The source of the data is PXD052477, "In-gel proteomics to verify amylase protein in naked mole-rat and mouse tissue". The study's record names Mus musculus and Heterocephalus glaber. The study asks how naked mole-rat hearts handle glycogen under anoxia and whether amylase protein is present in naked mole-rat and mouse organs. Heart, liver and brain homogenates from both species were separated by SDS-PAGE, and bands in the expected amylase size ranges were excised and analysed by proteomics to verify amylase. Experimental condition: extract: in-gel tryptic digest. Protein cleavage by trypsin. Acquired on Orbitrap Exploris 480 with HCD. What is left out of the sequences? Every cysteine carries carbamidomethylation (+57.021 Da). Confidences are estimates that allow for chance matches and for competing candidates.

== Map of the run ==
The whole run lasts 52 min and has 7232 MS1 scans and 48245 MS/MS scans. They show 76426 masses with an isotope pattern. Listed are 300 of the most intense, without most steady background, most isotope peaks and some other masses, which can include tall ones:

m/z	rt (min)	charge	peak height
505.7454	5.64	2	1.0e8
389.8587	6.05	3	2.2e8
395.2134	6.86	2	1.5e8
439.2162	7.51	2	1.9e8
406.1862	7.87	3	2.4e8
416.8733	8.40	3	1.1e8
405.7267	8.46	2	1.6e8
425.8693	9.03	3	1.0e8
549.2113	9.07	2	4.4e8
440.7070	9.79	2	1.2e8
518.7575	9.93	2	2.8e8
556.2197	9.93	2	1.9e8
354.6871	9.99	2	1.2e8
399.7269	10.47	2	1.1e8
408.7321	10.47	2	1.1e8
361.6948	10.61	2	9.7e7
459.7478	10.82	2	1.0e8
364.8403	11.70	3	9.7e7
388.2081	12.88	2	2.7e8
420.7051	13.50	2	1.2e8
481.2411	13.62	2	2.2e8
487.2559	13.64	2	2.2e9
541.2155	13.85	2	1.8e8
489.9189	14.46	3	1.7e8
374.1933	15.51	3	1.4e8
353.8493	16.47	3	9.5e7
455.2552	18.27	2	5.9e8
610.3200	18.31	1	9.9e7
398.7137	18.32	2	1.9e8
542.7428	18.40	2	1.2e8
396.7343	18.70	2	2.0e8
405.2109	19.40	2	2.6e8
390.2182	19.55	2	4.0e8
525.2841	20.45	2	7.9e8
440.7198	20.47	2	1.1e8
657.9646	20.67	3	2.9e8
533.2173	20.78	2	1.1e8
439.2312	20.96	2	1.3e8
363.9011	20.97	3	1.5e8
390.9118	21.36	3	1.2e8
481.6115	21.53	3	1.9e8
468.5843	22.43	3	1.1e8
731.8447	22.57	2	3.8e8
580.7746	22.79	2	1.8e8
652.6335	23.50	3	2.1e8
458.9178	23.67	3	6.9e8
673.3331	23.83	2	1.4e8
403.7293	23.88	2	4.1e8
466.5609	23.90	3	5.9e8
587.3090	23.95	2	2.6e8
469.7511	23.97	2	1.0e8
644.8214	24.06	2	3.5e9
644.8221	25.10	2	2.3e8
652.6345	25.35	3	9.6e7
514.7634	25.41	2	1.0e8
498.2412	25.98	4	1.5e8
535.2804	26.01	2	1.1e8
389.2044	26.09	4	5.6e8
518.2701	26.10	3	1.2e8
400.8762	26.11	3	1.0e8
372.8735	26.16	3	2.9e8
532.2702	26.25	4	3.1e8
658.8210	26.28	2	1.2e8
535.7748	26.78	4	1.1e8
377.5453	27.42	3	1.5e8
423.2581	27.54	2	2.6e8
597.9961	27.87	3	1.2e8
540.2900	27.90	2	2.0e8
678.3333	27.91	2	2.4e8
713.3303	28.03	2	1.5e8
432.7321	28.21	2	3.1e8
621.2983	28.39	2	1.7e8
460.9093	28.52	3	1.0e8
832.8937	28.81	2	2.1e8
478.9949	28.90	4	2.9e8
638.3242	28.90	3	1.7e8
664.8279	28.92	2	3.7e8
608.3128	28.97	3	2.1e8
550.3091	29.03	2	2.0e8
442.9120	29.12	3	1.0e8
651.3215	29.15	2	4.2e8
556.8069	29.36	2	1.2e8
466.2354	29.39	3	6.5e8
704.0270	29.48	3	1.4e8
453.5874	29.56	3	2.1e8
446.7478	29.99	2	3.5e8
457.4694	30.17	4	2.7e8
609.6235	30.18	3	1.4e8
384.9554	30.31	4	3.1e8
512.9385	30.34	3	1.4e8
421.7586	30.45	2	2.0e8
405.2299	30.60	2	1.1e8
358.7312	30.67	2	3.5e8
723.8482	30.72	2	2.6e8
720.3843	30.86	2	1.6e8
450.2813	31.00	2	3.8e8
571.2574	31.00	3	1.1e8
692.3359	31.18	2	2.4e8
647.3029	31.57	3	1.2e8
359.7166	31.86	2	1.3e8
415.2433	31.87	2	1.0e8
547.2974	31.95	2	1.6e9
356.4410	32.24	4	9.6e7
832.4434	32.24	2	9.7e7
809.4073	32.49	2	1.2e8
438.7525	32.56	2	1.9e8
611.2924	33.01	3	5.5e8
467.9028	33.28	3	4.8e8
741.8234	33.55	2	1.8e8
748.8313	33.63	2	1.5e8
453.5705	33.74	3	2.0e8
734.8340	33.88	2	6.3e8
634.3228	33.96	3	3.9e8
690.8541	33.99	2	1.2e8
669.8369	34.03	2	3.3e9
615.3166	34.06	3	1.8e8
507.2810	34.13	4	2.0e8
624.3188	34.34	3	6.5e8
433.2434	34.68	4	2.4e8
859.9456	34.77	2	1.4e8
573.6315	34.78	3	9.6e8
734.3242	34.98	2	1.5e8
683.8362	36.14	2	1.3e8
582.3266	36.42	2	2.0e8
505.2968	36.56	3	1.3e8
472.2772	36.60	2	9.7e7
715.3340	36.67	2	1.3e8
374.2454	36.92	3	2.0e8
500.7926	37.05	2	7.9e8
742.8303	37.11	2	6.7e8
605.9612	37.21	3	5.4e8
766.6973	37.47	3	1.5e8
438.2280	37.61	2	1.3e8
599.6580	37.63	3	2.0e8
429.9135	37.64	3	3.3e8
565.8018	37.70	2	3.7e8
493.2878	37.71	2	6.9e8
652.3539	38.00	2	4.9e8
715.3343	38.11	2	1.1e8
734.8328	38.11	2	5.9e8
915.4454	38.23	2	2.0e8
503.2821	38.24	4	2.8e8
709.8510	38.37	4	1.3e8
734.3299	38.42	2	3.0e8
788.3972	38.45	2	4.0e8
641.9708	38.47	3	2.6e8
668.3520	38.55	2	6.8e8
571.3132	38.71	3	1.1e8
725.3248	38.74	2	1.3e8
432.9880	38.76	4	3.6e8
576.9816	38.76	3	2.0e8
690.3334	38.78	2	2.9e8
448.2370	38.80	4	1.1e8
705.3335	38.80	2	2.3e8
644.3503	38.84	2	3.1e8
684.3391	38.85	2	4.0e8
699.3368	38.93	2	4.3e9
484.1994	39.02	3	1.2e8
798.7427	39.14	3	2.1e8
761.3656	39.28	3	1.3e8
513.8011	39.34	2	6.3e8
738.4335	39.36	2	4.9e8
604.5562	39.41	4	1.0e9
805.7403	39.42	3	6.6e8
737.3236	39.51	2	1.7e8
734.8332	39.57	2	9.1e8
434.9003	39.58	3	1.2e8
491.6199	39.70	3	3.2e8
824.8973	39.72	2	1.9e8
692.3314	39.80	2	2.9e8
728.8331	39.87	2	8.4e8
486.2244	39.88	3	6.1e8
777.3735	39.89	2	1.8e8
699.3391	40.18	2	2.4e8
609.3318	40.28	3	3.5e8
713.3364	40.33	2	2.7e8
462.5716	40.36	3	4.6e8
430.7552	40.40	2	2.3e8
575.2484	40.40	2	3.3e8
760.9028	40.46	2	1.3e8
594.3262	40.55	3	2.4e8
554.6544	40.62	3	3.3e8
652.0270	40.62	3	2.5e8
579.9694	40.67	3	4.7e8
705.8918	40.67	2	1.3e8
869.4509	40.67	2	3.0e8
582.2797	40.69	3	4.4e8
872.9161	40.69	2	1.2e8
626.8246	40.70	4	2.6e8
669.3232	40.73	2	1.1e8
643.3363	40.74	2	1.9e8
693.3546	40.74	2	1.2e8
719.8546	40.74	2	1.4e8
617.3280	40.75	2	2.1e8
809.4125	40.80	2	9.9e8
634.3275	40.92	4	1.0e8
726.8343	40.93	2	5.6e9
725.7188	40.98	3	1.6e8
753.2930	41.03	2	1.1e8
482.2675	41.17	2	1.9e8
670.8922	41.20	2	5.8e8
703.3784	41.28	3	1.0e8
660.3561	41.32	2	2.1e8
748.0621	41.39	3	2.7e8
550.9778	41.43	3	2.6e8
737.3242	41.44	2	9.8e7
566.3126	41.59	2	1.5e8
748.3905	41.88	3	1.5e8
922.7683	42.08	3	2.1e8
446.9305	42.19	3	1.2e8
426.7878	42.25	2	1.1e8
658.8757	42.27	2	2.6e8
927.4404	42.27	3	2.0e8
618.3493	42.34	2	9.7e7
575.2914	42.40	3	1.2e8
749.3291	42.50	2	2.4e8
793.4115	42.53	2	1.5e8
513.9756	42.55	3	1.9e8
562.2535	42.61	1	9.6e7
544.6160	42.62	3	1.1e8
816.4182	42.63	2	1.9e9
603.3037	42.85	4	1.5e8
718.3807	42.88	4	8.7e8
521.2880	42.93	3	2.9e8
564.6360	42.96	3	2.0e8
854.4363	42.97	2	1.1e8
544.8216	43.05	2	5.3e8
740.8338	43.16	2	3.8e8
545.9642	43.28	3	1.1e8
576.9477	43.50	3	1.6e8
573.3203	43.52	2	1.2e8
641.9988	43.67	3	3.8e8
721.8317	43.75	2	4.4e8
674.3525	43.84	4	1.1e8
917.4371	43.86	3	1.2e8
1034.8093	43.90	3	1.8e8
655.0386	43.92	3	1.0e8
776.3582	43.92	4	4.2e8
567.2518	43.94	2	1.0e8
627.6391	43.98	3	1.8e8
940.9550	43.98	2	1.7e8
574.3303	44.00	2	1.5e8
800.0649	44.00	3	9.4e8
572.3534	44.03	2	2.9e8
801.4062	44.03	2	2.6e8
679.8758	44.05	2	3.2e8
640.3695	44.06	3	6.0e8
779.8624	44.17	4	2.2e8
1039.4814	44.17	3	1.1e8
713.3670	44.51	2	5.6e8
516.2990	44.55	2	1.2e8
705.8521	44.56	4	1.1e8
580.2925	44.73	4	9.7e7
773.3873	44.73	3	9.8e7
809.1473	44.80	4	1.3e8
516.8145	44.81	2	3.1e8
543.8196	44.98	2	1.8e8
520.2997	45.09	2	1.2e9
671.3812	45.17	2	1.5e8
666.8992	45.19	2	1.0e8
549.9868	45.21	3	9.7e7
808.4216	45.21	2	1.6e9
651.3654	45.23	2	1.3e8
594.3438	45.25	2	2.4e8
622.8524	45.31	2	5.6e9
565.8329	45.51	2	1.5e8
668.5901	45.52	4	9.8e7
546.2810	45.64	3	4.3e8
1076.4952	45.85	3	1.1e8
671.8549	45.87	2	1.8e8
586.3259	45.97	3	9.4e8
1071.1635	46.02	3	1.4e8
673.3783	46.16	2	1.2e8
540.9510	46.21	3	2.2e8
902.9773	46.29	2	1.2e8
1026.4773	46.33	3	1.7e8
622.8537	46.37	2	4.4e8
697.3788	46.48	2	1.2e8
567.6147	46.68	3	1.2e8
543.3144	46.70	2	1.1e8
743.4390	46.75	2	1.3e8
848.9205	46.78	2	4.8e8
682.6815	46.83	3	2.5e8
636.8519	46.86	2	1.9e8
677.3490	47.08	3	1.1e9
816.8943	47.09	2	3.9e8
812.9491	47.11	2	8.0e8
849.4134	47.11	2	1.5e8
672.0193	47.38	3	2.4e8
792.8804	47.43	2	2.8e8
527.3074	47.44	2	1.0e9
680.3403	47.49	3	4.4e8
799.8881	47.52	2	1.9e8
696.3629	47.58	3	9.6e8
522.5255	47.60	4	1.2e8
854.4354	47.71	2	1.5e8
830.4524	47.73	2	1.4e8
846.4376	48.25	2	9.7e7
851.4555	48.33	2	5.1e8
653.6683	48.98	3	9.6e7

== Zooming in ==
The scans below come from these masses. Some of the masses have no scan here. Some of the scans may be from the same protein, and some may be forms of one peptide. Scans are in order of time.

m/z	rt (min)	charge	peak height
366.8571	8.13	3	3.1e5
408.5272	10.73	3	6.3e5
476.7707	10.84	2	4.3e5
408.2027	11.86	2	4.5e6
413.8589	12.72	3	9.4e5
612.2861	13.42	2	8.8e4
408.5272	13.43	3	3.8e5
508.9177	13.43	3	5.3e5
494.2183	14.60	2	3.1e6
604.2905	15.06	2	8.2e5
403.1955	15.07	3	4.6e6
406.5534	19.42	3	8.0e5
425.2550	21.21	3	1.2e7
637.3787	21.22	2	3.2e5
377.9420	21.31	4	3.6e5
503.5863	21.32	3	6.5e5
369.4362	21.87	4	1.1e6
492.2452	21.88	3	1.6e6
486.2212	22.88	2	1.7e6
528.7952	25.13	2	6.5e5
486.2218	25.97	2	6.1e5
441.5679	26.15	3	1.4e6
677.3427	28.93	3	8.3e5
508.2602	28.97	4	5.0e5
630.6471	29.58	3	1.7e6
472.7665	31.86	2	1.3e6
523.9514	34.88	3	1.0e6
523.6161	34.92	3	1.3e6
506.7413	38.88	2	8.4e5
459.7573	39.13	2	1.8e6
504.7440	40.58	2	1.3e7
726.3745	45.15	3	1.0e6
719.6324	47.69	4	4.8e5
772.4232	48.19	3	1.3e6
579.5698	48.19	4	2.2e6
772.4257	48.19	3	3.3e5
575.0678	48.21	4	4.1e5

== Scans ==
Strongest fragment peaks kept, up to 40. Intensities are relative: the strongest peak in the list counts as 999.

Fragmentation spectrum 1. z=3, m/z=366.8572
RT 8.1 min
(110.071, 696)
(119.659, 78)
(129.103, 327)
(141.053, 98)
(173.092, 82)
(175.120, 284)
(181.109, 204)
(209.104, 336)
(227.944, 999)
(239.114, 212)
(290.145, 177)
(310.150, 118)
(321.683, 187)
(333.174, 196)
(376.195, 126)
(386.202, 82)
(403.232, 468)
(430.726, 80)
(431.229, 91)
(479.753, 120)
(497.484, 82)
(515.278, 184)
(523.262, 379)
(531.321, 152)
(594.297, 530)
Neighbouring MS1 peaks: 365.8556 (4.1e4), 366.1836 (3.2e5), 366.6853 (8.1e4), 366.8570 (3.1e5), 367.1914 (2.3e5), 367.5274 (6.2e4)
Possible peptides: {"THAEEKLDR": "confident, 99%"}
Source protein: Transforming acidic coiled-coil-containing protein 1 (GW7_01226, G5B0B2, Heterocephalus glaber)
Fragment assignments: [(110.071, "immonium H"), (403.232, "y3"), (175.120, "y1"), (239.114, "b2"), (333.174, "y8+++"), (321.683, "y5-H2O++"), (290.145, "y2"), (531.321, "y4"), (310.150, "b3"), (386.202, "y3-NH3"), (430.726, "y7++")]

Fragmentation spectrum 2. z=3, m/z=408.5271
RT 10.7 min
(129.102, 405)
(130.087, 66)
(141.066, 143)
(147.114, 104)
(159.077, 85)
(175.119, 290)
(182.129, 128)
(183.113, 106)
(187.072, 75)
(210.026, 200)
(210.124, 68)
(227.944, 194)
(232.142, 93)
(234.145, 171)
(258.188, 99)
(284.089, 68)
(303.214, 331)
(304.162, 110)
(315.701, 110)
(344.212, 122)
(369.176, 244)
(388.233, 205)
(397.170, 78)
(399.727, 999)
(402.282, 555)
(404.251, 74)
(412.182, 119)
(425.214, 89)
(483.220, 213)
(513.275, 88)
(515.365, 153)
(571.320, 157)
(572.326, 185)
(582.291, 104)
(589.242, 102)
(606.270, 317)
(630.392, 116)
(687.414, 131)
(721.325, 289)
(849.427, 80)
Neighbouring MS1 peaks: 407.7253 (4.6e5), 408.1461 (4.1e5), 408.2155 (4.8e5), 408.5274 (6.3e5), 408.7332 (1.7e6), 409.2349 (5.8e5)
Possible peptides: {"ADSTKNW[+15.9949]TER": "tentative, 40%"}
Source protein: Endophilin-B2 (Sh3glb2, Q8R3V5, Mus musculus), if the peptide is right
Fragment assignments: [(175.119, "y1"), (721.325, "y5"), (304.162, "y2"), (425.214, "y6++"), (159.077, "a2"), (849.427, "y6"), (187.072, "b2")]

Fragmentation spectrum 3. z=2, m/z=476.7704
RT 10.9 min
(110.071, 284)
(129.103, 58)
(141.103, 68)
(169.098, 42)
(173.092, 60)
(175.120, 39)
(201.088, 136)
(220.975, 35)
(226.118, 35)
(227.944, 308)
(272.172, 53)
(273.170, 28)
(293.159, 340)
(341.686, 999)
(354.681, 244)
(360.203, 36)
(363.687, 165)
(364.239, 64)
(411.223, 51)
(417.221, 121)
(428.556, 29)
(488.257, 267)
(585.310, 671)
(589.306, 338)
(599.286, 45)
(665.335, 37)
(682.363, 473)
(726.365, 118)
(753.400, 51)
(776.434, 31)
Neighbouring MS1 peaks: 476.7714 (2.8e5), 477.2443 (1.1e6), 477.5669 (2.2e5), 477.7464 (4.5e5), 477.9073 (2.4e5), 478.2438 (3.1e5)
Possible peptides: {"LLHTAGQGR": "confident, 99%"}
Source protein: Probable D-lactate dehydrogenase, mitochondrial (LDHD, A0A0N8EUS0, Heterocephalus glaber)
Fragment assignments: [(589.306, "y6"), (110.071, "immonium H"), (488.257, "y5"), (354.681, "y7-H2O++"), (363.687, "y7++"), (417.221, "y4"), (726.365, "y7"), (364.239, "b3"), (411.223, "y8-H2O++"), (175.120, "y1"), (360.203, "y3")]

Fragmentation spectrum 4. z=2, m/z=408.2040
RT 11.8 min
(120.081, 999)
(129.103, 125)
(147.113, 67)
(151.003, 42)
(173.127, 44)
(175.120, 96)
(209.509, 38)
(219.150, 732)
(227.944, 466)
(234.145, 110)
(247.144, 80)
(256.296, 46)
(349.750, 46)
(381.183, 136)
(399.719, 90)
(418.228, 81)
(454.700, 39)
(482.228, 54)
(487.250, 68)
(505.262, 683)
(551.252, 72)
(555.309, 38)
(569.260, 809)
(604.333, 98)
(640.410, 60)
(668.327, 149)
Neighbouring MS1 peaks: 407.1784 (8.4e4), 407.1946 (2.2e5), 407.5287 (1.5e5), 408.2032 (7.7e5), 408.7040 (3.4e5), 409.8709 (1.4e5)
Possible peptides: {"FVSTM[+15.9949]SK": "confident, 99%"}
Source protein: PRKCA-binding protein (Pick1, Q62083, Mus musculus)
Fragment assignments: [(120.081, "immonium F"), (569.260, "y5"), (219.150, "a2"), (505.262, "y5-CH4SO"), (668.327, "y6"), (381.183, "y3"), (129.103, "y1-H2O"), (234.145, "y2"), (604.333, "y6-CH4SO"), (418.228, "y4-CH4SO"), (247.144, "b2"), (551.252, "y5-H2O"), (147.113, "y1"), (482.228, "y4")]

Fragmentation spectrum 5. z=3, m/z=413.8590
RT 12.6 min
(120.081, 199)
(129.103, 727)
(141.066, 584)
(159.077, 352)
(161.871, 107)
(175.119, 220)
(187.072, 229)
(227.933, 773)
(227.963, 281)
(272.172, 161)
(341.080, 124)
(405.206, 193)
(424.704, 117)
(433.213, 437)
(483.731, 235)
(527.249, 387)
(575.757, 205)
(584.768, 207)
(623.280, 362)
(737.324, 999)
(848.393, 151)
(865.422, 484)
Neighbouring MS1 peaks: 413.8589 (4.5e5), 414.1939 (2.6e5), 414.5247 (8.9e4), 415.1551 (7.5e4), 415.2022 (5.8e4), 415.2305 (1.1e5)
Possible peptides: {"ADSTKNW[+31.9898]TER": "fairly confident, 90%"}
Source protein: Endophilin-B2 (Sh3glb2, Q8R3V5, Mus musculus)
Fragment assignments: [(737.324, "y5"), (865.422, "y6"), (433.213, "y6++"), (527.249, "y8++"), (623.280, "y4"), (159.077, "a2"), (483.731, "y7++"), (187.072, "b2"), (175.119, "y1"), (584.768, "y9++"), (575.757, "y9-H2O++"), (405.206, "y3"), (848.393, "y6-NH3"), (424.704, "y6-NH3++")]

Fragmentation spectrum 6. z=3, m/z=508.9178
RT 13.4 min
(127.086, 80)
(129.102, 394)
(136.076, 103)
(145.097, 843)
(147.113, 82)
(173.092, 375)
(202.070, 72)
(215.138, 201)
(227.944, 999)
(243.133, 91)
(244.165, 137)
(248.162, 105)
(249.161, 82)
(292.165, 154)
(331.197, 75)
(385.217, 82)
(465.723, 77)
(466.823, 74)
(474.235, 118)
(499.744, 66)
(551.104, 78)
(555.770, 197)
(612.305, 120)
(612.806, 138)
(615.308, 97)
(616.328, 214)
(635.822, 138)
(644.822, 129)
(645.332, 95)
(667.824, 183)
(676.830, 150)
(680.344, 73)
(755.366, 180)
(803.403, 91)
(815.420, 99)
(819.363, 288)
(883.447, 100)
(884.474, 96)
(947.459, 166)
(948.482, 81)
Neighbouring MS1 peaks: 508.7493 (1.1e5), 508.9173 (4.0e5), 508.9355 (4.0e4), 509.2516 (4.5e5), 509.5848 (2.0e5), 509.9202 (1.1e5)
Possible peptides: {"TAELYKGM[+15.9949]TEHTK": "confident, 99%"}
Source protein: PRKCA-binding protein (Pick1, Q62083, Mus musculus)
Fragment assignments: [(145.097, "a2"), (129.102, "y1-H2O"), (173.092, "b2"), (819.363, "y7"), (215.138, "EL-CO internal"), (555.770, "y9++"), (667.824, "y11-H2O++"), (755.366, "y7-CH4SO"), (947.459, "y8"), (292.165, "YK internal"), (676.830, "y11++"), (612.806, "y10++ isotope"), (612.305, "y10++"), (474.235, "y8++"), (248.162, "y2"), (136.076, "immonium Y"), (615.308, "y5"), (243.133, "EL internal"), (147.113, "y1"), (385.217, "y3"), (465.723, "y8-NH3++")]

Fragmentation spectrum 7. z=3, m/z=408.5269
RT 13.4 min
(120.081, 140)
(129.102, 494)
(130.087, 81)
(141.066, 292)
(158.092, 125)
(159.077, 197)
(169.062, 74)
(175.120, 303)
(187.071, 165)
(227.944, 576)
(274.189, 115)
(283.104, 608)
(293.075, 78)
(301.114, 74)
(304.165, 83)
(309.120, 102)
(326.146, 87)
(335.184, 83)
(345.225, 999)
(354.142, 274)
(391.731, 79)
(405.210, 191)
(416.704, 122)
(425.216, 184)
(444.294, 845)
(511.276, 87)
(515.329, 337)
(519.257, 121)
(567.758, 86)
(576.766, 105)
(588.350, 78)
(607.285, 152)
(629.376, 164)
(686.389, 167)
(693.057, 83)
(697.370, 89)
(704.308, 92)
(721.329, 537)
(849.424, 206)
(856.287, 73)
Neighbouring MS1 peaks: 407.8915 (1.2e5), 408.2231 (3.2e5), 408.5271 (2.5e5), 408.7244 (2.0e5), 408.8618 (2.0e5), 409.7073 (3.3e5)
Compared with scan 5, this peptide measures about 16.00 Da lighter. The peaks in common include that scan's b2, y1 and y3. Shifted by that mass, divided by the ion's charge: scan 5's y4 to 607.285, y5 to 721.329, y6 to 849.424, y6++ to 425.216, y8++ to 519.257.
Possible peptides: {"ADSTKNW[+15.9949]TER": "fairly confident, 90%"}
Source protein: Endophilin-B2 (Sh3glb2, Q8R3V5, Mus musculus)
Fragment assignments: [(721.329, "y5"), (175.120, "y1"), (849.424, "y6"), (159.077, "a2"), (405.210, "y3"), (425.216, "y6++"), (187.071, "b2"), (607.285, "y4"), (158.092, "y1-NH3"), (416.704, "y6-NH3++"), (519.257, "y8++"), (576.766, "y9++"), (704.308, "y5-NH3"), (567.758, "y9-H2O++"), (304.165, "y2"), (169.062, "b2-H2O")]

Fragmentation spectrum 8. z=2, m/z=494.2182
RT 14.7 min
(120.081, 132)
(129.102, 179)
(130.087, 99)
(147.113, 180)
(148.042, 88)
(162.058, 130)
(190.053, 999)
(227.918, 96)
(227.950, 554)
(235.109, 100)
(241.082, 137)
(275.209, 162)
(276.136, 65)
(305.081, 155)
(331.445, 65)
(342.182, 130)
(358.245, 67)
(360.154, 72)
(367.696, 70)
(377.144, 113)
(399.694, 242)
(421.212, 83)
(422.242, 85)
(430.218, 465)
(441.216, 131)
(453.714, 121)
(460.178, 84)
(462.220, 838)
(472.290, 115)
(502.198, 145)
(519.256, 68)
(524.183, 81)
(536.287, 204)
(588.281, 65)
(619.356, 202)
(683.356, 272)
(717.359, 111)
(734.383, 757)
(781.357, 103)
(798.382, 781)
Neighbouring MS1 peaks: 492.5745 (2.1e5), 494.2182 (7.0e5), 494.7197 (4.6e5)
Possible peptides: {"[+42.0106]-M[+15.9949]DFNM[+15.9949]KK": "confident, 99%"}
Source protein: Endophilin-B2 (Sh3glb2, Q8R3V5, Mus musculus)
Fragment assignments: [(190.053, "b1"), (462.220, "prec-CH4SO++"), (798.382, "y6"), (734.383, "y6-CH4SO"), (683.356, "y5"), (399.694, "y6++"), (536.287, "y4"), (619.356, "y5-CH4SO"), (147.113, "y1"), (129.102, "y1-H2O"), (275.209, "y2"), (305.081, "b2"), (502.198, "b4-CH4SO"), (241.082, "b2-CH4SO"), (120.081, "immonium F"), (162.058, "a1"), (342.182, "y5++"), (472.290, "y4-CH4SO"), (377.144, "DFN internal"), (781.357, "y6-NH3"), (130.087, "y1-NH3"), (422.242, "y3"), (524.183, "DFNM[+15.9949] internal"), (367.696, "y6-CH4SO++"), (519.256, "y4-NH3"), (358.245, "y3-CH4SO"), (276.136, "M[+15.9949]K internal")]

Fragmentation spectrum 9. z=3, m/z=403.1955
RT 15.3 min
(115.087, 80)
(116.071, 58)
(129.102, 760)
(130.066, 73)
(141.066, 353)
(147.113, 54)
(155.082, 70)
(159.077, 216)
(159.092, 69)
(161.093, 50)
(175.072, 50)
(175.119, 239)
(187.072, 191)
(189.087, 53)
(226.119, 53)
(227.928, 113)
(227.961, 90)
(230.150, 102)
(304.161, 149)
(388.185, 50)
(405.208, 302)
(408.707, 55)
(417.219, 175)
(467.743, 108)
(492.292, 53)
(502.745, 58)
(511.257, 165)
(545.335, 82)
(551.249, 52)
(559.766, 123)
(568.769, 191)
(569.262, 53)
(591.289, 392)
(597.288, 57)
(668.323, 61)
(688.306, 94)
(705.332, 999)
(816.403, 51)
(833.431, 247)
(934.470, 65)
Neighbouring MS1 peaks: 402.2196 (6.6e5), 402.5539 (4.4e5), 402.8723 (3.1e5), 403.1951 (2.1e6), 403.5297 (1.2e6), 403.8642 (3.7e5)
Against scan 7, this peptide measures about 15.99 Da lighter. Shared peaks include that scan's b2, y1, y2 and y3. Moved by the same mass, divided by the ion's charge: scan 7's y4 to 591.289, y5 to 705.332, y6 to 833.431, y6++ to 417.219, y8++ to 511.257.
Possible peptides: {"ADSTKNWTER": "confident, 99%"}
Source protein: Endophilin-B2 (Sh3glb2, Q8R3V5, Mus musculus)
Fragment assignments: [(705.332, "y5"), (591.289, "y4"), (405.208, "y3"), (833.431, "y6"), (175.119, "y1"), (159.077, "a2"), (187.072, "b2"), (568.769, "y9++"), (417.219, "y6++"), (511.257, "y8++"), (304.161, "y2"), (559.766, "y9-H2O++"), (467.743, "y7++"), (230.150, "TK internal"), (688.306, "y5-NH3"), (159.092, "immonium W"), (934.470, "y7"), (502.745, "y8-NH3++"), (408.707, "y6-NH3++"), (189.087, "ST internal"), (816.403, "y6-NH3"), (161.093, "ST-CO internal"), (388.185, "y3-NH3")]

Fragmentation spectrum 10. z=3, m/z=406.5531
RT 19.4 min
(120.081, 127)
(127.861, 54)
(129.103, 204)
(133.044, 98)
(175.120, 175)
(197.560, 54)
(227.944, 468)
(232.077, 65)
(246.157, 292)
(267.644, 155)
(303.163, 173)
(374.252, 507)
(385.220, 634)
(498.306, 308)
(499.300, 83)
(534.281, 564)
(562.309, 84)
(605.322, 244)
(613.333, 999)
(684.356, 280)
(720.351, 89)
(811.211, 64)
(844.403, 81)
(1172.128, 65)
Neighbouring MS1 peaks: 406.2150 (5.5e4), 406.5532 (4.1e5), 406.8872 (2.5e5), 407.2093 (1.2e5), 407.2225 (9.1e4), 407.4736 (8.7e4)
Possible peptides: {"RLDLDACKAR": "confident, 99%"}
Source protein: Endophilin-B2 (Sh3glb2, Q8R3V5, Mus musculus)
Fragment assignments: [(613.333, "b5"), (385.220, "b3"), (534.281, "y4"), (374.252, "y3"), (498.306, "b4"), (246.157, "y2"), (605.322, "y5"), (175.120, "y1"), (303.163, "y5++"), (267.644, "y4++"), (133.044, "immonium C(cam)"), (720.351, "y6"), (844.403, "b7"), (232.077, "AC internal")]

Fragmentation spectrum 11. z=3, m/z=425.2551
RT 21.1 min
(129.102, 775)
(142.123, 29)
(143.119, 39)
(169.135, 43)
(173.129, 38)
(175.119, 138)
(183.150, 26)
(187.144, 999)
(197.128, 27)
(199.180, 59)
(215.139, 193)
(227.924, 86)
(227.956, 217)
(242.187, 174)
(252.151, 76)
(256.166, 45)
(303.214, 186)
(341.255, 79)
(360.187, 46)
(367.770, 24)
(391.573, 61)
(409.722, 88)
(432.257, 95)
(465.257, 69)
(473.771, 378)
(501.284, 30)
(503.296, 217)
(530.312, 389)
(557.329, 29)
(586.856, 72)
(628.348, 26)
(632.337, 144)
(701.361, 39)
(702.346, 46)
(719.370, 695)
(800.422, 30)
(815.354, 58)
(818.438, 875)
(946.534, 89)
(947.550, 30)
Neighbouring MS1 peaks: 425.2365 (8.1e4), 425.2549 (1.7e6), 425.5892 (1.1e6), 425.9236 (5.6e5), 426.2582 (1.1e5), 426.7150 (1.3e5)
Possible peptides: {"TLIKVSEAEKR": "tentative, 50%", "TLLKVSEAEKR": "tentative, 50%"}
Mass alone cannot separate the I and L versions.
Source protein: Endophilin-B2 (Sh3glb2, Q8R3V5, Mus musculus)
Fragment assignments under the best match: [(187.144, "a2"), (818.438, "y7"), (719.370, "y6"), (530.312, "y9++"), (473.771, "y8++"), (503.296, "y4"), (215.139, "b2"), (303.214, "y2"), (242.187, "IK internal"), (632.337, "y5"), (175.119, "y1"), (432.257, "y3"), (946.534, "y8"), (409.722, "y7++"), (341.255, "IKV internal"), (252.151, "y4++"), (586.856, "y10++"), (465.257, "y8-NH3++"), (391.573, "y10+++"), (702.346, "y6-NH3"), (360.187, "y6++"), (701.361, "y6-H2O"), (800.422, "y7-H2O"), (197.128, "b2-H2O")]

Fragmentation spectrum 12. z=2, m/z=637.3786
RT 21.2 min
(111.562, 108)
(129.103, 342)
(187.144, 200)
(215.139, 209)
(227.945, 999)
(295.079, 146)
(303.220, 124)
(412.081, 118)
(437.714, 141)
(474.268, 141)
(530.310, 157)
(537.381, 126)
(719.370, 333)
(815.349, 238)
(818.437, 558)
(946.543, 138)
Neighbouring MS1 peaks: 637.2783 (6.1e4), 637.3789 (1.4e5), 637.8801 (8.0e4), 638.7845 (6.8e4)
Possible peptides: {"TLIKVSEAEKR": "tentative, 50%", "TLLKVSEAEKR": "tentative, 50%"}
Mass alone cannot separate the I and L versions.
Source protein: Endophilin-B2 (Sh3glb2, Q8R3V5, Mus musculus)
Fragment assignments under the best match: [(818.437, "y7"), (719.370, "y6"), (215.139, "b2"), (187.144, "a2"), (530.310, "y9++"), (946.543, "y8"), (537.381, "b5-H2O"), (303.220, "y2")]

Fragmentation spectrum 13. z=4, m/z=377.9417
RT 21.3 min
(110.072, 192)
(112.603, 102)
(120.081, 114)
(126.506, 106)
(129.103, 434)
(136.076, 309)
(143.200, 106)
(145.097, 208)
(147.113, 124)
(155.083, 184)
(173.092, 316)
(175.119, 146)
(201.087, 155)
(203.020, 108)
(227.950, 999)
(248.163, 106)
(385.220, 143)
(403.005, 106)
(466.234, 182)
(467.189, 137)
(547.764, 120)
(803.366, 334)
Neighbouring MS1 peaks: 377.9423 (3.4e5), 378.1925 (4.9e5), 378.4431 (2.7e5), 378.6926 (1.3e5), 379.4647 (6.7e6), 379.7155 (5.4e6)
Compared with scan 6, this peptide measures about 15.99 Da lighter. Shared peaks include that scan's b2, y1, y2 and y3. Moved by the same mass, divided by the ion's charge: scan 6's y7 to 803.366, y8++ to 466.234, y9++ to 547.764.
Possible peptides: {"TAELYKGMTEHTK": "confident, 99%"}
Source protein: PRKCA-binding protein (Pick1, Q62083, Mus musculus)
Fragment assignments: [(129.103, "y1-H2O"), (803.366, "y7"), (173.092, "b2"), (136.076, "immonium Y"), (145.097, "a2"), (110.072, "immonium H"), (155.083, "b2-H2O"), (466.234, "y8++"), (201.087, "AE internal"), (385.220, "y3"), (147.113, "y1"), (547.764, "y9++"), (248.163, "y2")]

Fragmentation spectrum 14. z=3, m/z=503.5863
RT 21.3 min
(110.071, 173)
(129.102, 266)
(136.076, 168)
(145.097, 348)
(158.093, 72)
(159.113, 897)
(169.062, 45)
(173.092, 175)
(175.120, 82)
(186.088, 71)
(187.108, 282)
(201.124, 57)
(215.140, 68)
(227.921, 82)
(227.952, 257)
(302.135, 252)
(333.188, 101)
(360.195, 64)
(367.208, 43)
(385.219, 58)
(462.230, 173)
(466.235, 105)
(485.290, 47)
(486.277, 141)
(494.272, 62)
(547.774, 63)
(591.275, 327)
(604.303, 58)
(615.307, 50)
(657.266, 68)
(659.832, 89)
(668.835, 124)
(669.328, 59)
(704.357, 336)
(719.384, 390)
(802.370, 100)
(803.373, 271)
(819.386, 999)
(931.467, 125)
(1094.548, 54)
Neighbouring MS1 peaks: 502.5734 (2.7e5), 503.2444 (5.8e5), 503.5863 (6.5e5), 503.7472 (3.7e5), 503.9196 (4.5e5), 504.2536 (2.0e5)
The same neutral mass as scan 13, in a different charge state and at about the same time. Recurring here: that scan's b2, y3, y7, y8++ and y9++.
Possible peptides: {"TAELYKGMTEHTK": "confident, 99%"}
Source protein: PRKCA-binding protein (Pick1, Q62083, Mus musculus)
Fragment assignments: [(145.097, "a2"), (704.357, "y12++"), (803.373, "y7"), (129.102, "y1-H2O"), (302.135, "b3"), (173.092, "b2"), (110.071, "immonium H"), (136.076, "immonium Y"), (931.467, "y8"), (668.835, "y11++"), (466.235, "y8++"), (659.832, "y11-H2O++"), (547.774, "y9++"), (385.219, "y3"), (604.303, "y10++"), (1094.548, "y9"), (615.307, "y5"), (367.208, "y3-H2O")]

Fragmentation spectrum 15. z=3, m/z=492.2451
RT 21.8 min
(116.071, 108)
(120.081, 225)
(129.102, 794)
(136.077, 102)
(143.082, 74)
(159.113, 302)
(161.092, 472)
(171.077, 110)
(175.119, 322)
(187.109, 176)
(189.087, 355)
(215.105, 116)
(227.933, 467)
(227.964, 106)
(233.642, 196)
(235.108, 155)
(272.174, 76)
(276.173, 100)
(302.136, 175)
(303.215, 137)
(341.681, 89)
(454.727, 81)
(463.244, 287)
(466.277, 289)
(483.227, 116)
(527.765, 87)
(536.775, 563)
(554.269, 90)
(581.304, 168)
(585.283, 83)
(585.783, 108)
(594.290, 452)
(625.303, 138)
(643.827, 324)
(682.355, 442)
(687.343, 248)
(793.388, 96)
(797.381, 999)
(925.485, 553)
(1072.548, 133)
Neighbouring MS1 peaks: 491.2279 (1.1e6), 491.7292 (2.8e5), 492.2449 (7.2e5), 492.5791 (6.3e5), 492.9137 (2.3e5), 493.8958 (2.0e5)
Possible peptides: {"TSVDFKDTDYKR": "confident, 99%"}
Source protein: Cytosolic purine 5'-nucleotidase (Nt5c2, Q3V1L4, Mus musculus)
Fragment assignments: [(797.381, "y6"), (536.775, "y8++"), (925.485, "y7"), (161.092, "a2"), (594.290, "y9++"), (682.355, "y5"), (189.087, "b2"), (643.827, "y10++"), (175.119, "y1"), (159.113, "SV-CO internal"), (466.277, "y3"), (463.244, "y7++"), (687.343, "y11++"), (120.081, "immonium F"), (233.642, "y3++"), (187.109, "SV internal"), (302.136, "SVD internal"), (581.304, "y4"), (303.215, "y2"), (1072.548, "y8"), (215.105, "VD internal"), (171.077, "b2-H2O"), (585.783, "y9-NH3++"), (136.077, "immonium Y"), (276.173, "FK internal"), (793.388, "b7"), (341.681, "y5++"), (527.765, "y8-H2O++"), (585.283, "y9-H2O++"), (454.727, "y7-NH3++")]

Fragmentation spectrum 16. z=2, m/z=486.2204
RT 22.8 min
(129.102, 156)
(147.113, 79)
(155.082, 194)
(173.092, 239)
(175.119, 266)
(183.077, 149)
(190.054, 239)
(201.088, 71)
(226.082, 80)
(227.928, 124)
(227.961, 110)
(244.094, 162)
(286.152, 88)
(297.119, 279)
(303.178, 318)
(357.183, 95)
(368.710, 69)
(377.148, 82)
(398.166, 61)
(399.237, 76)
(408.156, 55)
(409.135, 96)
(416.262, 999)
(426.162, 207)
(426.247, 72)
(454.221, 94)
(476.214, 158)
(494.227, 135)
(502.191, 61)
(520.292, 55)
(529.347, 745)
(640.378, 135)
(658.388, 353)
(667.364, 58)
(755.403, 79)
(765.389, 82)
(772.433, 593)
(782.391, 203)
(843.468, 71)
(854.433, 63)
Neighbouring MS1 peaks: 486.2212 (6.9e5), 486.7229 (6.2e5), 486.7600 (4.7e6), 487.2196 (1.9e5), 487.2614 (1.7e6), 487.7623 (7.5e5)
Compared with scan 8, this peptide measures about 16.00 Da lighter. Shared peaks include that scan's b1 and y1. Moved by the same mass: scan 8's y4 to 520.292, y5 to 667.364, y6 to 782.391.
Possible peptides: {"[+42.0106]-M[+15.9949]DFNMKK": "fairly confident, 90%"}
Source protein: Endophilin-B2 (Sh3glb2, Q8R3V5, Mus musculus)
Fragment assignments: [(190.054, "b1"), (782.391, "y6"), (129.102, "y1-H2O"), (454.221, "prec-CH4SO++"), (147.113, "y1"), (502.191, "b4-CH4SO"), (667.364, "y5"), (520.292, "y4")]
Probably mixed in: EANEILQR [z=2] - y1 175.119, b2 201.088, y2 303.178, y3 416.262, y4 529.347, y5 658.388, y6 772.433, y7 843.468

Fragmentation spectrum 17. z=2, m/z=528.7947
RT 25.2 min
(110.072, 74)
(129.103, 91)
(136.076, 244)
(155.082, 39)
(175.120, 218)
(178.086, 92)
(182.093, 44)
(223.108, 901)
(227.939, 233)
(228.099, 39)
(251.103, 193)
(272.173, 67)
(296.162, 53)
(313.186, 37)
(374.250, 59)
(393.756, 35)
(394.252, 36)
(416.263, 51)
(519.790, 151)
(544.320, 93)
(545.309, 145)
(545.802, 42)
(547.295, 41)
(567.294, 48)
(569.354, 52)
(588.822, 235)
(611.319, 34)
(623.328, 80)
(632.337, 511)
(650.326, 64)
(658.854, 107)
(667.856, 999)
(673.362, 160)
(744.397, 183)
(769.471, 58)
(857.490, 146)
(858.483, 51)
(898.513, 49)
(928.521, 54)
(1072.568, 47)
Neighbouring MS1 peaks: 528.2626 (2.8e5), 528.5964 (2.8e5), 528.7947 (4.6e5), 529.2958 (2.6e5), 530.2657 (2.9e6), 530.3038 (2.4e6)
Possible peptides: {"QALAEQLQR": "confident, 99%"}
Source protein: Probable D-lactate dehydrogenase, mitochondrial (LDHD, A0A0N8EUS0, Heterocephalus glaber)
Fragment assignments: [(175.120, "y1"), (744.397, "y6"), (673.362, "y5"), (519.790, "prec-H2O++"), (857.490, "y7"), (544.320, "y4"), (928.521, "y8"), (296.162, "b3-NH3"), (416.263, "y3"), (182.093, "b2-H2O"), (313.186, "b3")]

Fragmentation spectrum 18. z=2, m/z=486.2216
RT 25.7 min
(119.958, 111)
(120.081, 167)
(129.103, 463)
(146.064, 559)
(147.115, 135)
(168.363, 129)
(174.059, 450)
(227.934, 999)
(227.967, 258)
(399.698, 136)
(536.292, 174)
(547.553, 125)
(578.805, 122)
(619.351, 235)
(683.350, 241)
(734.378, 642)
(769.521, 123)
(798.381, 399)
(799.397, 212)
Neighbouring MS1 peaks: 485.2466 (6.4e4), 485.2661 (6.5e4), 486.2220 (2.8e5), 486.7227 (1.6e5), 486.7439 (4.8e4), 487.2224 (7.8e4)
Compared with scan 8, this peptide measures about 15.99 Da lighter. Shared peaks include scan 8's y1, y4, y5, y6 and y6++. Moved by the same mass: that scan's b1 to 174.059.
Possible peptides: {"[+42.0106]-MDFNM[+15.9949]KK": "confident, 98%"}
Source protein: Endophilin-B2 (Sh3glb2, Q8R3V5, Mus musculus)
Fragment assignments: [(146.064, "a1"), (129.103, "y1-H2O"), (174.059, "b1"), (798.381, "y6"), (683.350, "y5"), (536.292, "y4"), (120.081, "immonium F"), (399.698, "y6++"), (147.115, "y1")]

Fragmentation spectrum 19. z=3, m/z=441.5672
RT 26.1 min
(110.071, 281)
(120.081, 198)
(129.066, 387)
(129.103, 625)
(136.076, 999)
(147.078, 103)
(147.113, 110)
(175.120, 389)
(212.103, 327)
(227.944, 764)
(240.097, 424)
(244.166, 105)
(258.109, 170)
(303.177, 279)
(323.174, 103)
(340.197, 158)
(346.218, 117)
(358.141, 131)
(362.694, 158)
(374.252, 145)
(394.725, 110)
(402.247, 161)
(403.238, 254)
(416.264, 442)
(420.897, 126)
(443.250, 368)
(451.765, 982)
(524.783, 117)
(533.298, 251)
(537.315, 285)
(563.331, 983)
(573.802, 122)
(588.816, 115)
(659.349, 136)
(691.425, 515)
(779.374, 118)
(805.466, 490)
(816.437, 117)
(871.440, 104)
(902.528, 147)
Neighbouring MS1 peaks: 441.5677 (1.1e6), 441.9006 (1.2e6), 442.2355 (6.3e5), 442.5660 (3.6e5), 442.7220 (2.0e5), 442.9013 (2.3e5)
Possible peptides: {"EQYPNKFIQR": "confident, 99%"}
Source protein: Cytosolic purine 5'-nucleotidase (Nt5c2, Q3V1L4, Mus musculus)
Fragment assignments: [(136.076, "immonium Y"), (563.331, "y4"), (451.765, "y7++"), (691.425, "y5"), (805.466, "y6"), (416.264, "y3"), (240.097, "b2-H2O"), (175.120, "y1"), (443.250, "y7-NH3++"), (212.103, "PN internal"), (303.177, "y2"), (403.238, "y6++"), (533.298, "y8++"), (120.081, "immonium F"), (258.109, "b2"), (340.197, "PNK internal"), (902.528, "y7"), (346.218, "y5++"), (524.783, "y8-NH3++"), (588.816, "y9-NH3++"), (394.725, "y6-NH3++")]

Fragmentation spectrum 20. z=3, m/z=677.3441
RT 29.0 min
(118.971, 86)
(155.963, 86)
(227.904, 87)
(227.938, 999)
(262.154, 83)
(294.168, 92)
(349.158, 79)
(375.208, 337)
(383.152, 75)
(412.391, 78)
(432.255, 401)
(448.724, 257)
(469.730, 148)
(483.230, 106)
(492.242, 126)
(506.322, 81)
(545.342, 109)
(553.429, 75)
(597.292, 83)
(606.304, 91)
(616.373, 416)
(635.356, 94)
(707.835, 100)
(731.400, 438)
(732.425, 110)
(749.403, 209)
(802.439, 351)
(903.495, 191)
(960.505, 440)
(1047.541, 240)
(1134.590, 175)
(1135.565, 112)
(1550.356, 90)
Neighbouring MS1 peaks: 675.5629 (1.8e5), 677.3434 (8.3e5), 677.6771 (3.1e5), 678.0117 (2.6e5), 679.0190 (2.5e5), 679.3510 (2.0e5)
Possible peptides: {"HRLVENM[+15.9949]SSGTADALGLSR": "confident, 99%"}
Source protein: PRKCA-binding protein (Pick1, Q62083, Mus musculus)
Fragment assignments: [(960.505, "y10"), (731.400, "y7"), (616.373, "y6"), (432.255, "y4"), (802.439, "y8"), (375.208, "b6++"), (448.724, "b7++"), (1047.541, "y11"), (749.403, "b6"), (903.495, "y9"), (1134.590, "y12"), (492.242, "b8++"), (545.342, "y5"), (483.230, "b8-H2O++"), (707.835, "b13++"), (635.356, "b5"), (294.168, "b2"), (262.154, "y2"), (506.322, "b4")]

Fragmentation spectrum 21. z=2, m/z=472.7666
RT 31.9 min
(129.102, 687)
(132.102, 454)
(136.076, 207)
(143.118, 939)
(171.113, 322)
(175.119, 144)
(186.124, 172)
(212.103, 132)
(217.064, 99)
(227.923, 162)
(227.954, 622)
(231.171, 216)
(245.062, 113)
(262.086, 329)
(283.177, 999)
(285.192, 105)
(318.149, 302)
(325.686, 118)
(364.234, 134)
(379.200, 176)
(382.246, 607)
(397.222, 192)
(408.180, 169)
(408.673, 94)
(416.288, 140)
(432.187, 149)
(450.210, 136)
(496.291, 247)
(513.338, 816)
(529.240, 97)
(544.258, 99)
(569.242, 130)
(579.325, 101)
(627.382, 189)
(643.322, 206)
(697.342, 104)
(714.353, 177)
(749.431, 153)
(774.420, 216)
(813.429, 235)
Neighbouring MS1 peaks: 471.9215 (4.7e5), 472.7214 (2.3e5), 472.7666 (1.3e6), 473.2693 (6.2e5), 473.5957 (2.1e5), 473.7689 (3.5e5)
Possible peptides: {"GLM[+15.9949]NPGKVL": "confident, 99%"}
Source protein: Probable D-lactate dehydrogenase, mitochondrial (LDHD, A0A0N8EUS0, Heterocephalus glaber)
Fragment assignments: [(283.177, "PGK internal"), (143.118, "a2"), (513.338, "y5"), (382.246, "PGKV internal"), (132.102, "y1"), (262.086, "M[+15.9949]N internal"), (171.113, "b2"), (318.149, "b3"), (813.429, "b8"), (774.420, "y7"), (231.171, "y2"), (397.222, "NPGK internal"), (627.382, "y6"), (714.353, "b7"), (379.200, "y7-NH3++"), (186.124, "GK internal"), (749.431, "b8-CH4SO"), (432.187, "b4"), (416.288, "y4"), (212.103, "NP internal"), (569.242, "b6-NH3"), (285.192, "GKV internal"), (697.342, "b7-NH3"), (529.240, "b5")]

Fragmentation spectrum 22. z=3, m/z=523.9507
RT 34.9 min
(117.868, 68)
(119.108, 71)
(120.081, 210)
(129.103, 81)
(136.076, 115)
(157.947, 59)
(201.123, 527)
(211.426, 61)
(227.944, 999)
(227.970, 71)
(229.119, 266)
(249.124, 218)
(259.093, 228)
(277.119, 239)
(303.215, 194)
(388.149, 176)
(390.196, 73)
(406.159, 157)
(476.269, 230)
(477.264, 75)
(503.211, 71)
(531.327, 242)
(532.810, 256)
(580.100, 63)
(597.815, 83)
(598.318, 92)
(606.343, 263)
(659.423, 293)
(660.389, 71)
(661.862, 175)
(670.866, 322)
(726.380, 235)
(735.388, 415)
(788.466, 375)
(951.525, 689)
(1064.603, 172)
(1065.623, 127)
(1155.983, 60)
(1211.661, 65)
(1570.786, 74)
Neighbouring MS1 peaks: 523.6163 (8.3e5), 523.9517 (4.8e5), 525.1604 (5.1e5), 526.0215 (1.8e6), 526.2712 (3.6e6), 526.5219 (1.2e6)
Possible peptides: {"VEEFLYEKLDRK isolated at M+1": "confident, 99%"}
Source protein: Endophilin-B2 (Sh3glb2, Q8R3V5, Mus musculus)
Fragment assignments: [(951.525, "y7"), (201.123, "a2"), (735.388, "y11++"), (788.466, "y6"), (670.866, "y10++"), (659.423, "y5"), (229.119, "b2"), (606.343, "y9++"), (532.810, "y8++"), (531.327, "y4"), (277.119, "EF internal"), (726.380, "y11-H2O++"), (476.269, "y7++"), (259.093, "EE internal"), (249.124, "EF-CO internal"), (120.081, "immonium F"), (303.215, "y2"), (388.149, "EEF-H2O internal"), (661.862, "y10-H2O++"), (1064.603, "y8"), (406.159, "EEF internal"), (136.076, "immonium Y"), (129.103, "y1-H2O")]

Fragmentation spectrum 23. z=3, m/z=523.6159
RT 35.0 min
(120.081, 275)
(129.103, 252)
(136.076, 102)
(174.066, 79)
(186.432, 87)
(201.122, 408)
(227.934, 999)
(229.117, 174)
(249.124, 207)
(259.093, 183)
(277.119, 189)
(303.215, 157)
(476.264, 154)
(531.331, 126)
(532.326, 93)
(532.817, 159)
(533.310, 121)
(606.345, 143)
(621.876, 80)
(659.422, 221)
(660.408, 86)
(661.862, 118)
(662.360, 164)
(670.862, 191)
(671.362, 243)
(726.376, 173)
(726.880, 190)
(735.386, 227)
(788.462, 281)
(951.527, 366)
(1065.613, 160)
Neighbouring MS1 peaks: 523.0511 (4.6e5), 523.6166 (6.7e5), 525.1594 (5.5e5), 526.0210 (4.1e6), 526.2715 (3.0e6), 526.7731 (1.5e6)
Possible peptides: {"VEEFLYEKLDRK": "confident, 99%"}
Source protein: Endophilin-B2 (Sh3glb2, Q8R3V5, Mus musculus)
Fragment assignments: [(201.122, "a2"), (951.527, "y7"), (788.462, "y6"), (120.081, "immonium F"), (129.103, "y1-H2O"), (671.362, "y10++ isotope"), (735.386, "y11++"), (659.422, "y5"), (249.124, "EF-CO internal"), (670.862, "y10++"), (726.880, "y11-NH3++"), (277.119, "EF internal"), (259.093, "EE internal"), (229.117, "b2"), (726.376, "y11-H2O++"), (662.360, "y10-NH3++"), (532.817, "y8++"), (303.215, "y2"), (476.264, "y7++"), (606.345, "y9++"), (531.331, "y4"), (661.862, "y10-H2O++"), (136.076, "immonium Y")]

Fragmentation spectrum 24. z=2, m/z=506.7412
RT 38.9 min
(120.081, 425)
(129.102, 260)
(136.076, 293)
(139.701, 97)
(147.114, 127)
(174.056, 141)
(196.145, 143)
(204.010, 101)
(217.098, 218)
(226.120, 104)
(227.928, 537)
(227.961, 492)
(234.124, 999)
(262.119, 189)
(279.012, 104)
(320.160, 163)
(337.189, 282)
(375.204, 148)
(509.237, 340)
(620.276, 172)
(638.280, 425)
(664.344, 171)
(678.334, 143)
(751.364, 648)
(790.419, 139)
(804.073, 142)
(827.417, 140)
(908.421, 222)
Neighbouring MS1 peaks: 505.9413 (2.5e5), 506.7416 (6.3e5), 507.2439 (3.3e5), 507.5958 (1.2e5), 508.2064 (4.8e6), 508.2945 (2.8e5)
Possible peptides: {"NFLEGDW[+3.9949]K": "fairly confident, 90%"}
Source protein: Endophilin-B2 (Sh3glb2, Q8R3V5, Mus musculus)
Fragment assignments: [(234.124, "a2"), (751.364, "y6"), (120.081, "immonium F"), (638.280, "y5"), (509.237, "y4"), (337.189, "y2"), (129.102, "y1-H2O"), (262.119, "b2"), (320.160, "y2-NH3"), (375.204, "b3"), (147.114, "y1")]

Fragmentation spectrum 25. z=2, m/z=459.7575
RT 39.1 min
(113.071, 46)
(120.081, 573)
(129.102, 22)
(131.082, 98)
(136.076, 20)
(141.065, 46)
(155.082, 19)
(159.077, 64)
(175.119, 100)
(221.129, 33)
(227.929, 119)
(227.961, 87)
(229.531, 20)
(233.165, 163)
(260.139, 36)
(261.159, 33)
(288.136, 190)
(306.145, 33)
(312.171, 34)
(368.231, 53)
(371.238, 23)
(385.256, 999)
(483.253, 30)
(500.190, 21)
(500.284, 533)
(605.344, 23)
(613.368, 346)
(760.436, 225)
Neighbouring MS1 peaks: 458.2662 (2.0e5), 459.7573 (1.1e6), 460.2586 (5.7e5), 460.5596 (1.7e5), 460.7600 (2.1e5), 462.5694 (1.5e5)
Possible peptides: {"ASFDPILR": "tentative, 40%", "ASFDIPLR": "doubtful, 10%"}
Two adjacent residues could be the other way round.
Source protein: C2 calcium-dependent domain-containing protein 6 isoform X1 (C2cd6, A0AAX6RBM6, Heterocephalus glaber), if the peptide is right
Fragment assignments under the best match: [(120.081, "immonium F"), (613.368, "y5"), (760.436, "y6"), (288.136, "b3-H2O"), (175.119, "y1"), (131.082, "a2"), (159.077, "b2"), (141.065, "b2-H2O"), (306.145, "b3")]

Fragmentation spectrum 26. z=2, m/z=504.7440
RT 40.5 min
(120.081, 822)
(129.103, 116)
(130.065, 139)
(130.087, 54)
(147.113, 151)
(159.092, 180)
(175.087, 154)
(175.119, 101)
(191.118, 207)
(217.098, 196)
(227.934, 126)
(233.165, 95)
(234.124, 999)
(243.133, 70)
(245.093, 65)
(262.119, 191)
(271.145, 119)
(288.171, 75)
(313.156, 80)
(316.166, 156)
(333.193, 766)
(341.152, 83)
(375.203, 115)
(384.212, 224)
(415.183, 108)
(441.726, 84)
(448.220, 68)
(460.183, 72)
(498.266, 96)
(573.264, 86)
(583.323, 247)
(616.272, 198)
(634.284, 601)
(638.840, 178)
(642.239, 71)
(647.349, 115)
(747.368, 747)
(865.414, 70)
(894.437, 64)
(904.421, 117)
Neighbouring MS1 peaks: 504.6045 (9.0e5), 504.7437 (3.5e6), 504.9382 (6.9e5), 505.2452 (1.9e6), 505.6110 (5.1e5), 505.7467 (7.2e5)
Against scan 24, this peptide measures about 3.99 Da lighter. The peaks in common include that scan's b2, b3 and y1. Shifted by that mass: scan 24's y2 to 333.193, y5 to 634.284, y6 to 747.368.
Possible peptides: {"NFLEGDWK": "confident, 99%"}
Source protein: Endophilin-B2 (Sh3glb2, Q8R3V5, Mus musculus)
Fragment assignments: [(234.124, "a2"), (120.081, "immonium F"), (333.193, "y2"), (747.368, "y6"), (634.284, "y5"), (616.272, "y5-H2O"), (262.119, "b2"), (159.092, "immonium W"), (316.166, "y2-NH3"), (147.113, "y1"), (129.103, "y1-H2O"), (375.203, "b3"), (415.183, "LEGD internal"), (243.133, "LE internal"), (448.220, "y3"), (245.093, "b2-NH3"), (894.437, "y7"), (130.087, "y1-NH3")]

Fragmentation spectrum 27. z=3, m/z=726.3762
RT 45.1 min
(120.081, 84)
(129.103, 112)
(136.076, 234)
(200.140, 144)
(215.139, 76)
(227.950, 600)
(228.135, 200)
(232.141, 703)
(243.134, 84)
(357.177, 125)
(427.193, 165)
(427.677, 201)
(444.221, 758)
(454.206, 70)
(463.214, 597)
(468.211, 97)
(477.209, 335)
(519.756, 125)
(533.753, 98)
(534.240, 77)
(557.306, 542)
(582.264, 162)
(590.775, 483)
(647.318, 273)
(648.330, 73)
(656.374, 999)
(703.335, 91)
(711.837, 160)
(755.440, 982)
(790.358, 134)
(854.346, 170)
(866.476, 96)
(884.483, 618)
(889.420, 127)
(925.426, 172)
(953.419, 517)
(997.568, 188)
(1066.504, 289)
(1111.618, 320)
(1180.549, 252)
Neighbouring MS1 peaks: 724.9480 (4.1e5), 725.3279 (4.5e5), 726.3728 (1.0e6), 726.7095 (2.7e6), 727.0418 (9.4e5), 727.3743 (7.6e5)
Possible peptides: {"YGTM[+15.9949]RDNVINLEVVLPDGR": "confident, 99%"}
Source protein: Probable D-lactate dehydrogenase, mitochondrial (LDHD, A0A0N8EUS0, Heterocephalus glaber)
Fragment assignments: [(656.374, "y6"), (755.440, "y7"), (444.221, "y4"), (232.141, "y2"), (884.483, "y8"), (557.306, "y5"), (953.419, "b8"), (590.775, "b10++"), (477.209, "b8++"), (1111.618, "y10"), (1066.504, "b9"), (647.318, "b11++"), (1180.549, "b10"), (136.076, "immonium Y"), (427.677, "b7++"), (228.135, "IN internal"), (997.568, "y9"), (925.426, "a8"), (854.346, "b7"), (427.193, "y4-NH3"), (582.264, "b10-NH3++"), (711.837, "b12++"), (200.140, "IN-CO internal"), (889.420, "b8-CH4SO"), (357.177, "NLE internal"), (533.753, "b9++"), (468.211, "b8-H2O++"), (866.476, "y8-H2O"), (243.134, "LE internal"), (215.139, "LE-CO internal")]

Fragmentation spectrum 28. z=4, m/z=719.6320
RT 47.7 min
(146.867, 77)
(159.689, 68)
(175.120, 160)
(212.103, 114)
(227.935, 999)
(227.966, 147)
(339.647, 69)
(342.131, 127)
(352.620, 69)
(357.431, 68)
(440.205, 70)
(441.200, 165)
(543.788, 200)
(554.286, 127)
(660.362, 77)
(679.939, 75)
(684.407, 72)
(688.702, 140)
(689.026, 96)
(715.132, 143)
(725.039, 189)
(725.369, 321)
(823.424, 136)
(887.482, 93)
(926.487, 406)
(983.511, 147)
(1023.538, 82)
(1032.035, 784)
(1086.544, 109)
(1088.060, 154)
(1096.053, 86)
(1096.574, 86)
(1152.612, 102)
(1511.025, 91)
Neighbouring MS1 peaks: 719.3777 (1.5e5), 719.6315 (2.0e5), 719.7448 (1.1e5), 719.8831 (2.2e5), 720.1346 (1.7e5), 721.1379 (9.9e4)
Possible peptides: {"QTEVLLQPNPSARVEEFLYEKLDR isolated at M+1": "fairly confident, 90%"}
Source protein: Endophilin-B2 (Sh3glb2, Q8R3V5, Mus musculus)
Fragment assignments: [(1032.035, "y17++"), (926.487, "y15++"), (441.200, "b4-NH3"), (175.120, "y1"), (983.511, "y16++"), (715.132, "prec-NH3++++"), (823.424, "y6"), (342.131, "b3-NH3"), (554.286, "b5-NH3"), (212.103, "b2-H2O"), (1152.612, "y19++"), (1096.053, "y18++"), (1023.538, "b9"), (660.362, "y5")]

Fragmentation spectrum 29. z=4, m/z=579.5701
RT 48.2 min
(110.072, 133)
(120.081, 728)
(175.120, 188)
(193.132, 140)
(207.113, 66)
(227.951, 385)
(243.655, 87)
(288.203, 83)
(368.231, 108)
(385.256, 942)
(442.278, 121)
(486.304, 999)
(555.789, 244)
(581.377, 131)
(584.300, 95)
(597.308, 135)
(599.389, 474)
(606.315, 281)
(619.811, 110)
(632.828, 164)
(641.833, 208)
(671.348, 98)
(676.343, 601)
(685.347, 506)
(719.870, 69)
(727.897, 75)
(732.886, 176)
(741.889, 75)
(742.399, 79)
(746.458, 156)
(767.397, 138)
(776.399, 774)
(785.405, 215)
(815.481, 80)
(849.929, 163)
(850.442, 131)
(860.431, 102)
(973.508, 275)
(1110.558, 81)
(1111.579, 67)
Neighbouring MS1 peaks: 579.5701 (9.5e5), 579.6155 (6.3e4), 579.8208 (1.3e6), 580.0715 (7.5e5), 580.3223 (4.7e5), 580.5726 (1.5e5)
Possible peptides: {"LGAAERDFIHTASLSFLTPLR": "confident, 99%"}
Source protein: Endophilin-B2 (Sh3glb2, Q8R3V5, Mus musculus)
Fragment assignments: [(486.304, "y4"), (385.256, "y3"), (776.399, "b15-H2O++"), (120.081, "immonium F"), (676.343, "b13-H2O++"), (685.347, "b13++"), (599.389, "y5"), (606.315, "b11++"), (973.508, "b9"), (555.789, "b10++"), (785.405, "b15++"), (641.833, "b12++"), (175.120, "y1"), (732.886, "b14-H2O++"), (632.828, "b12-H2O++"), (849.929, "b16-H2O++"), (746.458, "y6"), (193.132, "y3++"), (597.308, "b11-H2O++"), (110.072, "immonium H"), (581.377, "y5-H2O"), (368.231, "y3-NH3"), (860.431, "b8"), (243.655, "y4++"), (288.203, "y2"), (1110.558, "b10"), (815.481, "y7-H2O"), (741.889, "b14++")]

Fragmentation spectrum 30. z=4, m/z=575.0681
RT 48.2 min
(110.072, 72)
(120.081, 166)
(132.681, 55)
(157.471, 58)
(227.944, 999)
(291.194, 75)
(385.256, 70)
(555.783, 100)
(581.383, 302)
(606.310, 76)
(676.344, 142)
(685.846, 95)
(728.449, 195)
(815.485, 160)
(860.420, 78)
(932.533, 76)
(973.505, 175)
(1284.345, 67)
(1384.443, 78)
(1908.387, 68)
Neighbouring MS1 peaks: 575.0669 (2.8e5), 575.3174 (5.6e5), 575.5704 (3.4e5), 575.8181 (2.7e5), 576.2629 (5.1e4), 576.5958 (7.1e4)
Possible peptides: {"LGAAERDFIHTASLSFLT[-18.0106]PLR": "tentative, 40%"}
Source protein: Endophilin-B2 (Sh3glb2, Q8R3V5, Mus musculus), if the peptide is right
Fragment assignments: [(581.383, "y5"), (728.449, "y6"), (973.505, "b9"), (120.081, "immonium F"), (815.485, "y7"), (676.344, "b13-H2O++"), (555.783, "b10++"), (860.420, "b8"), (606.310, "b11++"), (291.194, "y5++"), (110.072, "immonium H"), (385.256, "y3")]

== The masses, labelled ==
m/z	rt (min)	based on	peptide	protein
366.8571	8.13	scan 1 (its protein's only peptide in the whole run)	THAEEKLDR	Transforming acidic coiled-coil-containing protein 1 (G5B0B2) (rests on one peptide)
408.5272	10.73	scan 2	ADSTKNW[+15.9949]TER (only a guess)	Sh3glb2, if the peptide is right
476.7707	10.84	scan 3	LLHTAGQGR	LDHD
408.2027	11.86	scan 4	FVSTM[+15.9949]SK	Pick1
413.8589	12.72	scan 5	ADSTKNW[+31.9898]TER	Sh3glb2
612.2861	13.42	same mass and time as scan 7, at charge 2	ADSTKNW[+15.9949]TER	Sh3glb2
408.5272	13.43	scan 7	ADSTKNW[+15.9949]TER	Sh3glb2
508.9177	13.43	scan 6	TAELYKGM[+15.9949]TEHTK	Pick1
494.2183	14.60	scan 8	[+42.0106]-M[+15.9949]DFNM[+15.9949]KK	Sh3glb2
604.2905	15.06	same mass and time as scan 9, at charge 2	ADSTKNWTER	Sh3glb2
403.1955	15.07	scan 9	ADSTKNWTER	Sh3glb2
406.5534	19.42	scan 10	RLDLDACKAR	Sh3glb2
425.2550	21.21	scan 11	TLIKVSEAEKR (I or L uncertain)	Sh3glb2
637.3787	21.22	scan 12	TLIKVSEAEKR (I or L uncertain)	Sh3glb2
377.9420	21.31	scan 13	TAELYKGMTEHTK	Pick1
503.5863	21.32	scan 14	TAELYKGMTEHTK	Pick1
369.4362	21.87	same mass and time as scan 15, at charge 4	TSVDFKDTDYKR	Nt5c2
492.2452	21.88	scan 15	TSVDFKDTDYKR	Nt5c2
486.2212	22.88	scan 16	[+42.0106]-M[+15.9949]DFNMKK	Sh3glb2
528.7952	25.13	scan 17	QALAEQLQR	LDHD
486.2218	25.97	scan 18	[+42.0106]-MDFNM[+15.9949]KK	Sh3glb2
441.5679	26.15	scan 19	EQYPNKFIQR	Nt5c2
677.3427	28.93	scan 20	HRLVENM[+15.9949]SSGTADALGLSR	Pick1
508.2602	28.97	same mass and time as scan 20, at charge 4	HRLVENM[+15.9949]SSGTADALGLSR	Pick1
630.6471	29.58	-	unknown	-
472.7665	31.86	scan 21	GLM[+15.9949]NPGKVL	LDHD
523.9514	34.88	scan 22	VEEFLYEKLDRK isolated at M+1	Sh3glb2
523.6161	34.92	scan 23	VEEFLYEKLDRK	Sh3glb2
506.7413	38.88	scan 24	NFLEGDW[+3.9949]K	Sh3glb2
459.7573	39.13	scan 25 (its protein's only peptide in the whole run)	ASFDPILR (only a guess)	C2cd6, if the peptide is right (rests on one peptide)
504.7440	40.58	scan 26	NFLEGDWK	Sh3glb2
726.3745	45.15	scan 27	YGTM[+15.9949]RDNVINLEVVLPDGR	LDHD
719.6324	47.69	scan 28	QTEVLLQPNPSARVEEFLYEKLDR isolated at M+1	Sh3glb2
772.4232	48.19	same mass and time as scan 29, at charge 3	LGAAERDFIHTASLSFLTPLR	Sh3glb2
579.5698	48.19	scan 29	LGAAERDFIHTASLSFLTPLR	Sh3glb2
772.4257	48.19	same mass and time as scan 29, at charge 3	LGAAERDFIHTASLSFLTPLR	Sh3glb2
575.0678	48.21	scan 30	LGAAERDFIHTASLSFLT[-18.0106]PLR (only a guess)	Sh3glb2, if the peptide is right

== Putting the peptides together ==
- Scans 3, 17, 21 and 27: 4 peptides of Probable D-lactate dehydrogenase, mitochondrial (LDHD, A0A0N8EUS0, Heterocephalus glaber). These scans cover residues 180-207, 310-318 and 476-484 of its 484 residues.
- Scans 4, 6, 13, 14 and 20: 3 peptides of PRKCA-binding protein (Pick1, Q62083, Mus musculus). These scans cover residues 123-141, 159-171 and 337-343 of its 416 residues.
- Scans 5, 7, 8, 9, 10, 11, 12, 16, 18, 22, 23, 24, 26, 28 and 29: 8 peptides of Endophilin-B2 (Sh3glb2, Q8R3V5, Mus musculus). These scans cover residues 1-7, 46-55, 59-83, 114-153 and 166-175 of its 400 residues. Scans 2 and 30 may belong here too.
- Scans 15 and 19: 2 peptides of Cytosolic purine 5'-nucleotidase (Nt5c2, Q3V1L4, Mus musculus). These scans cover residues 135-144 and 510-521 of its 560 residues.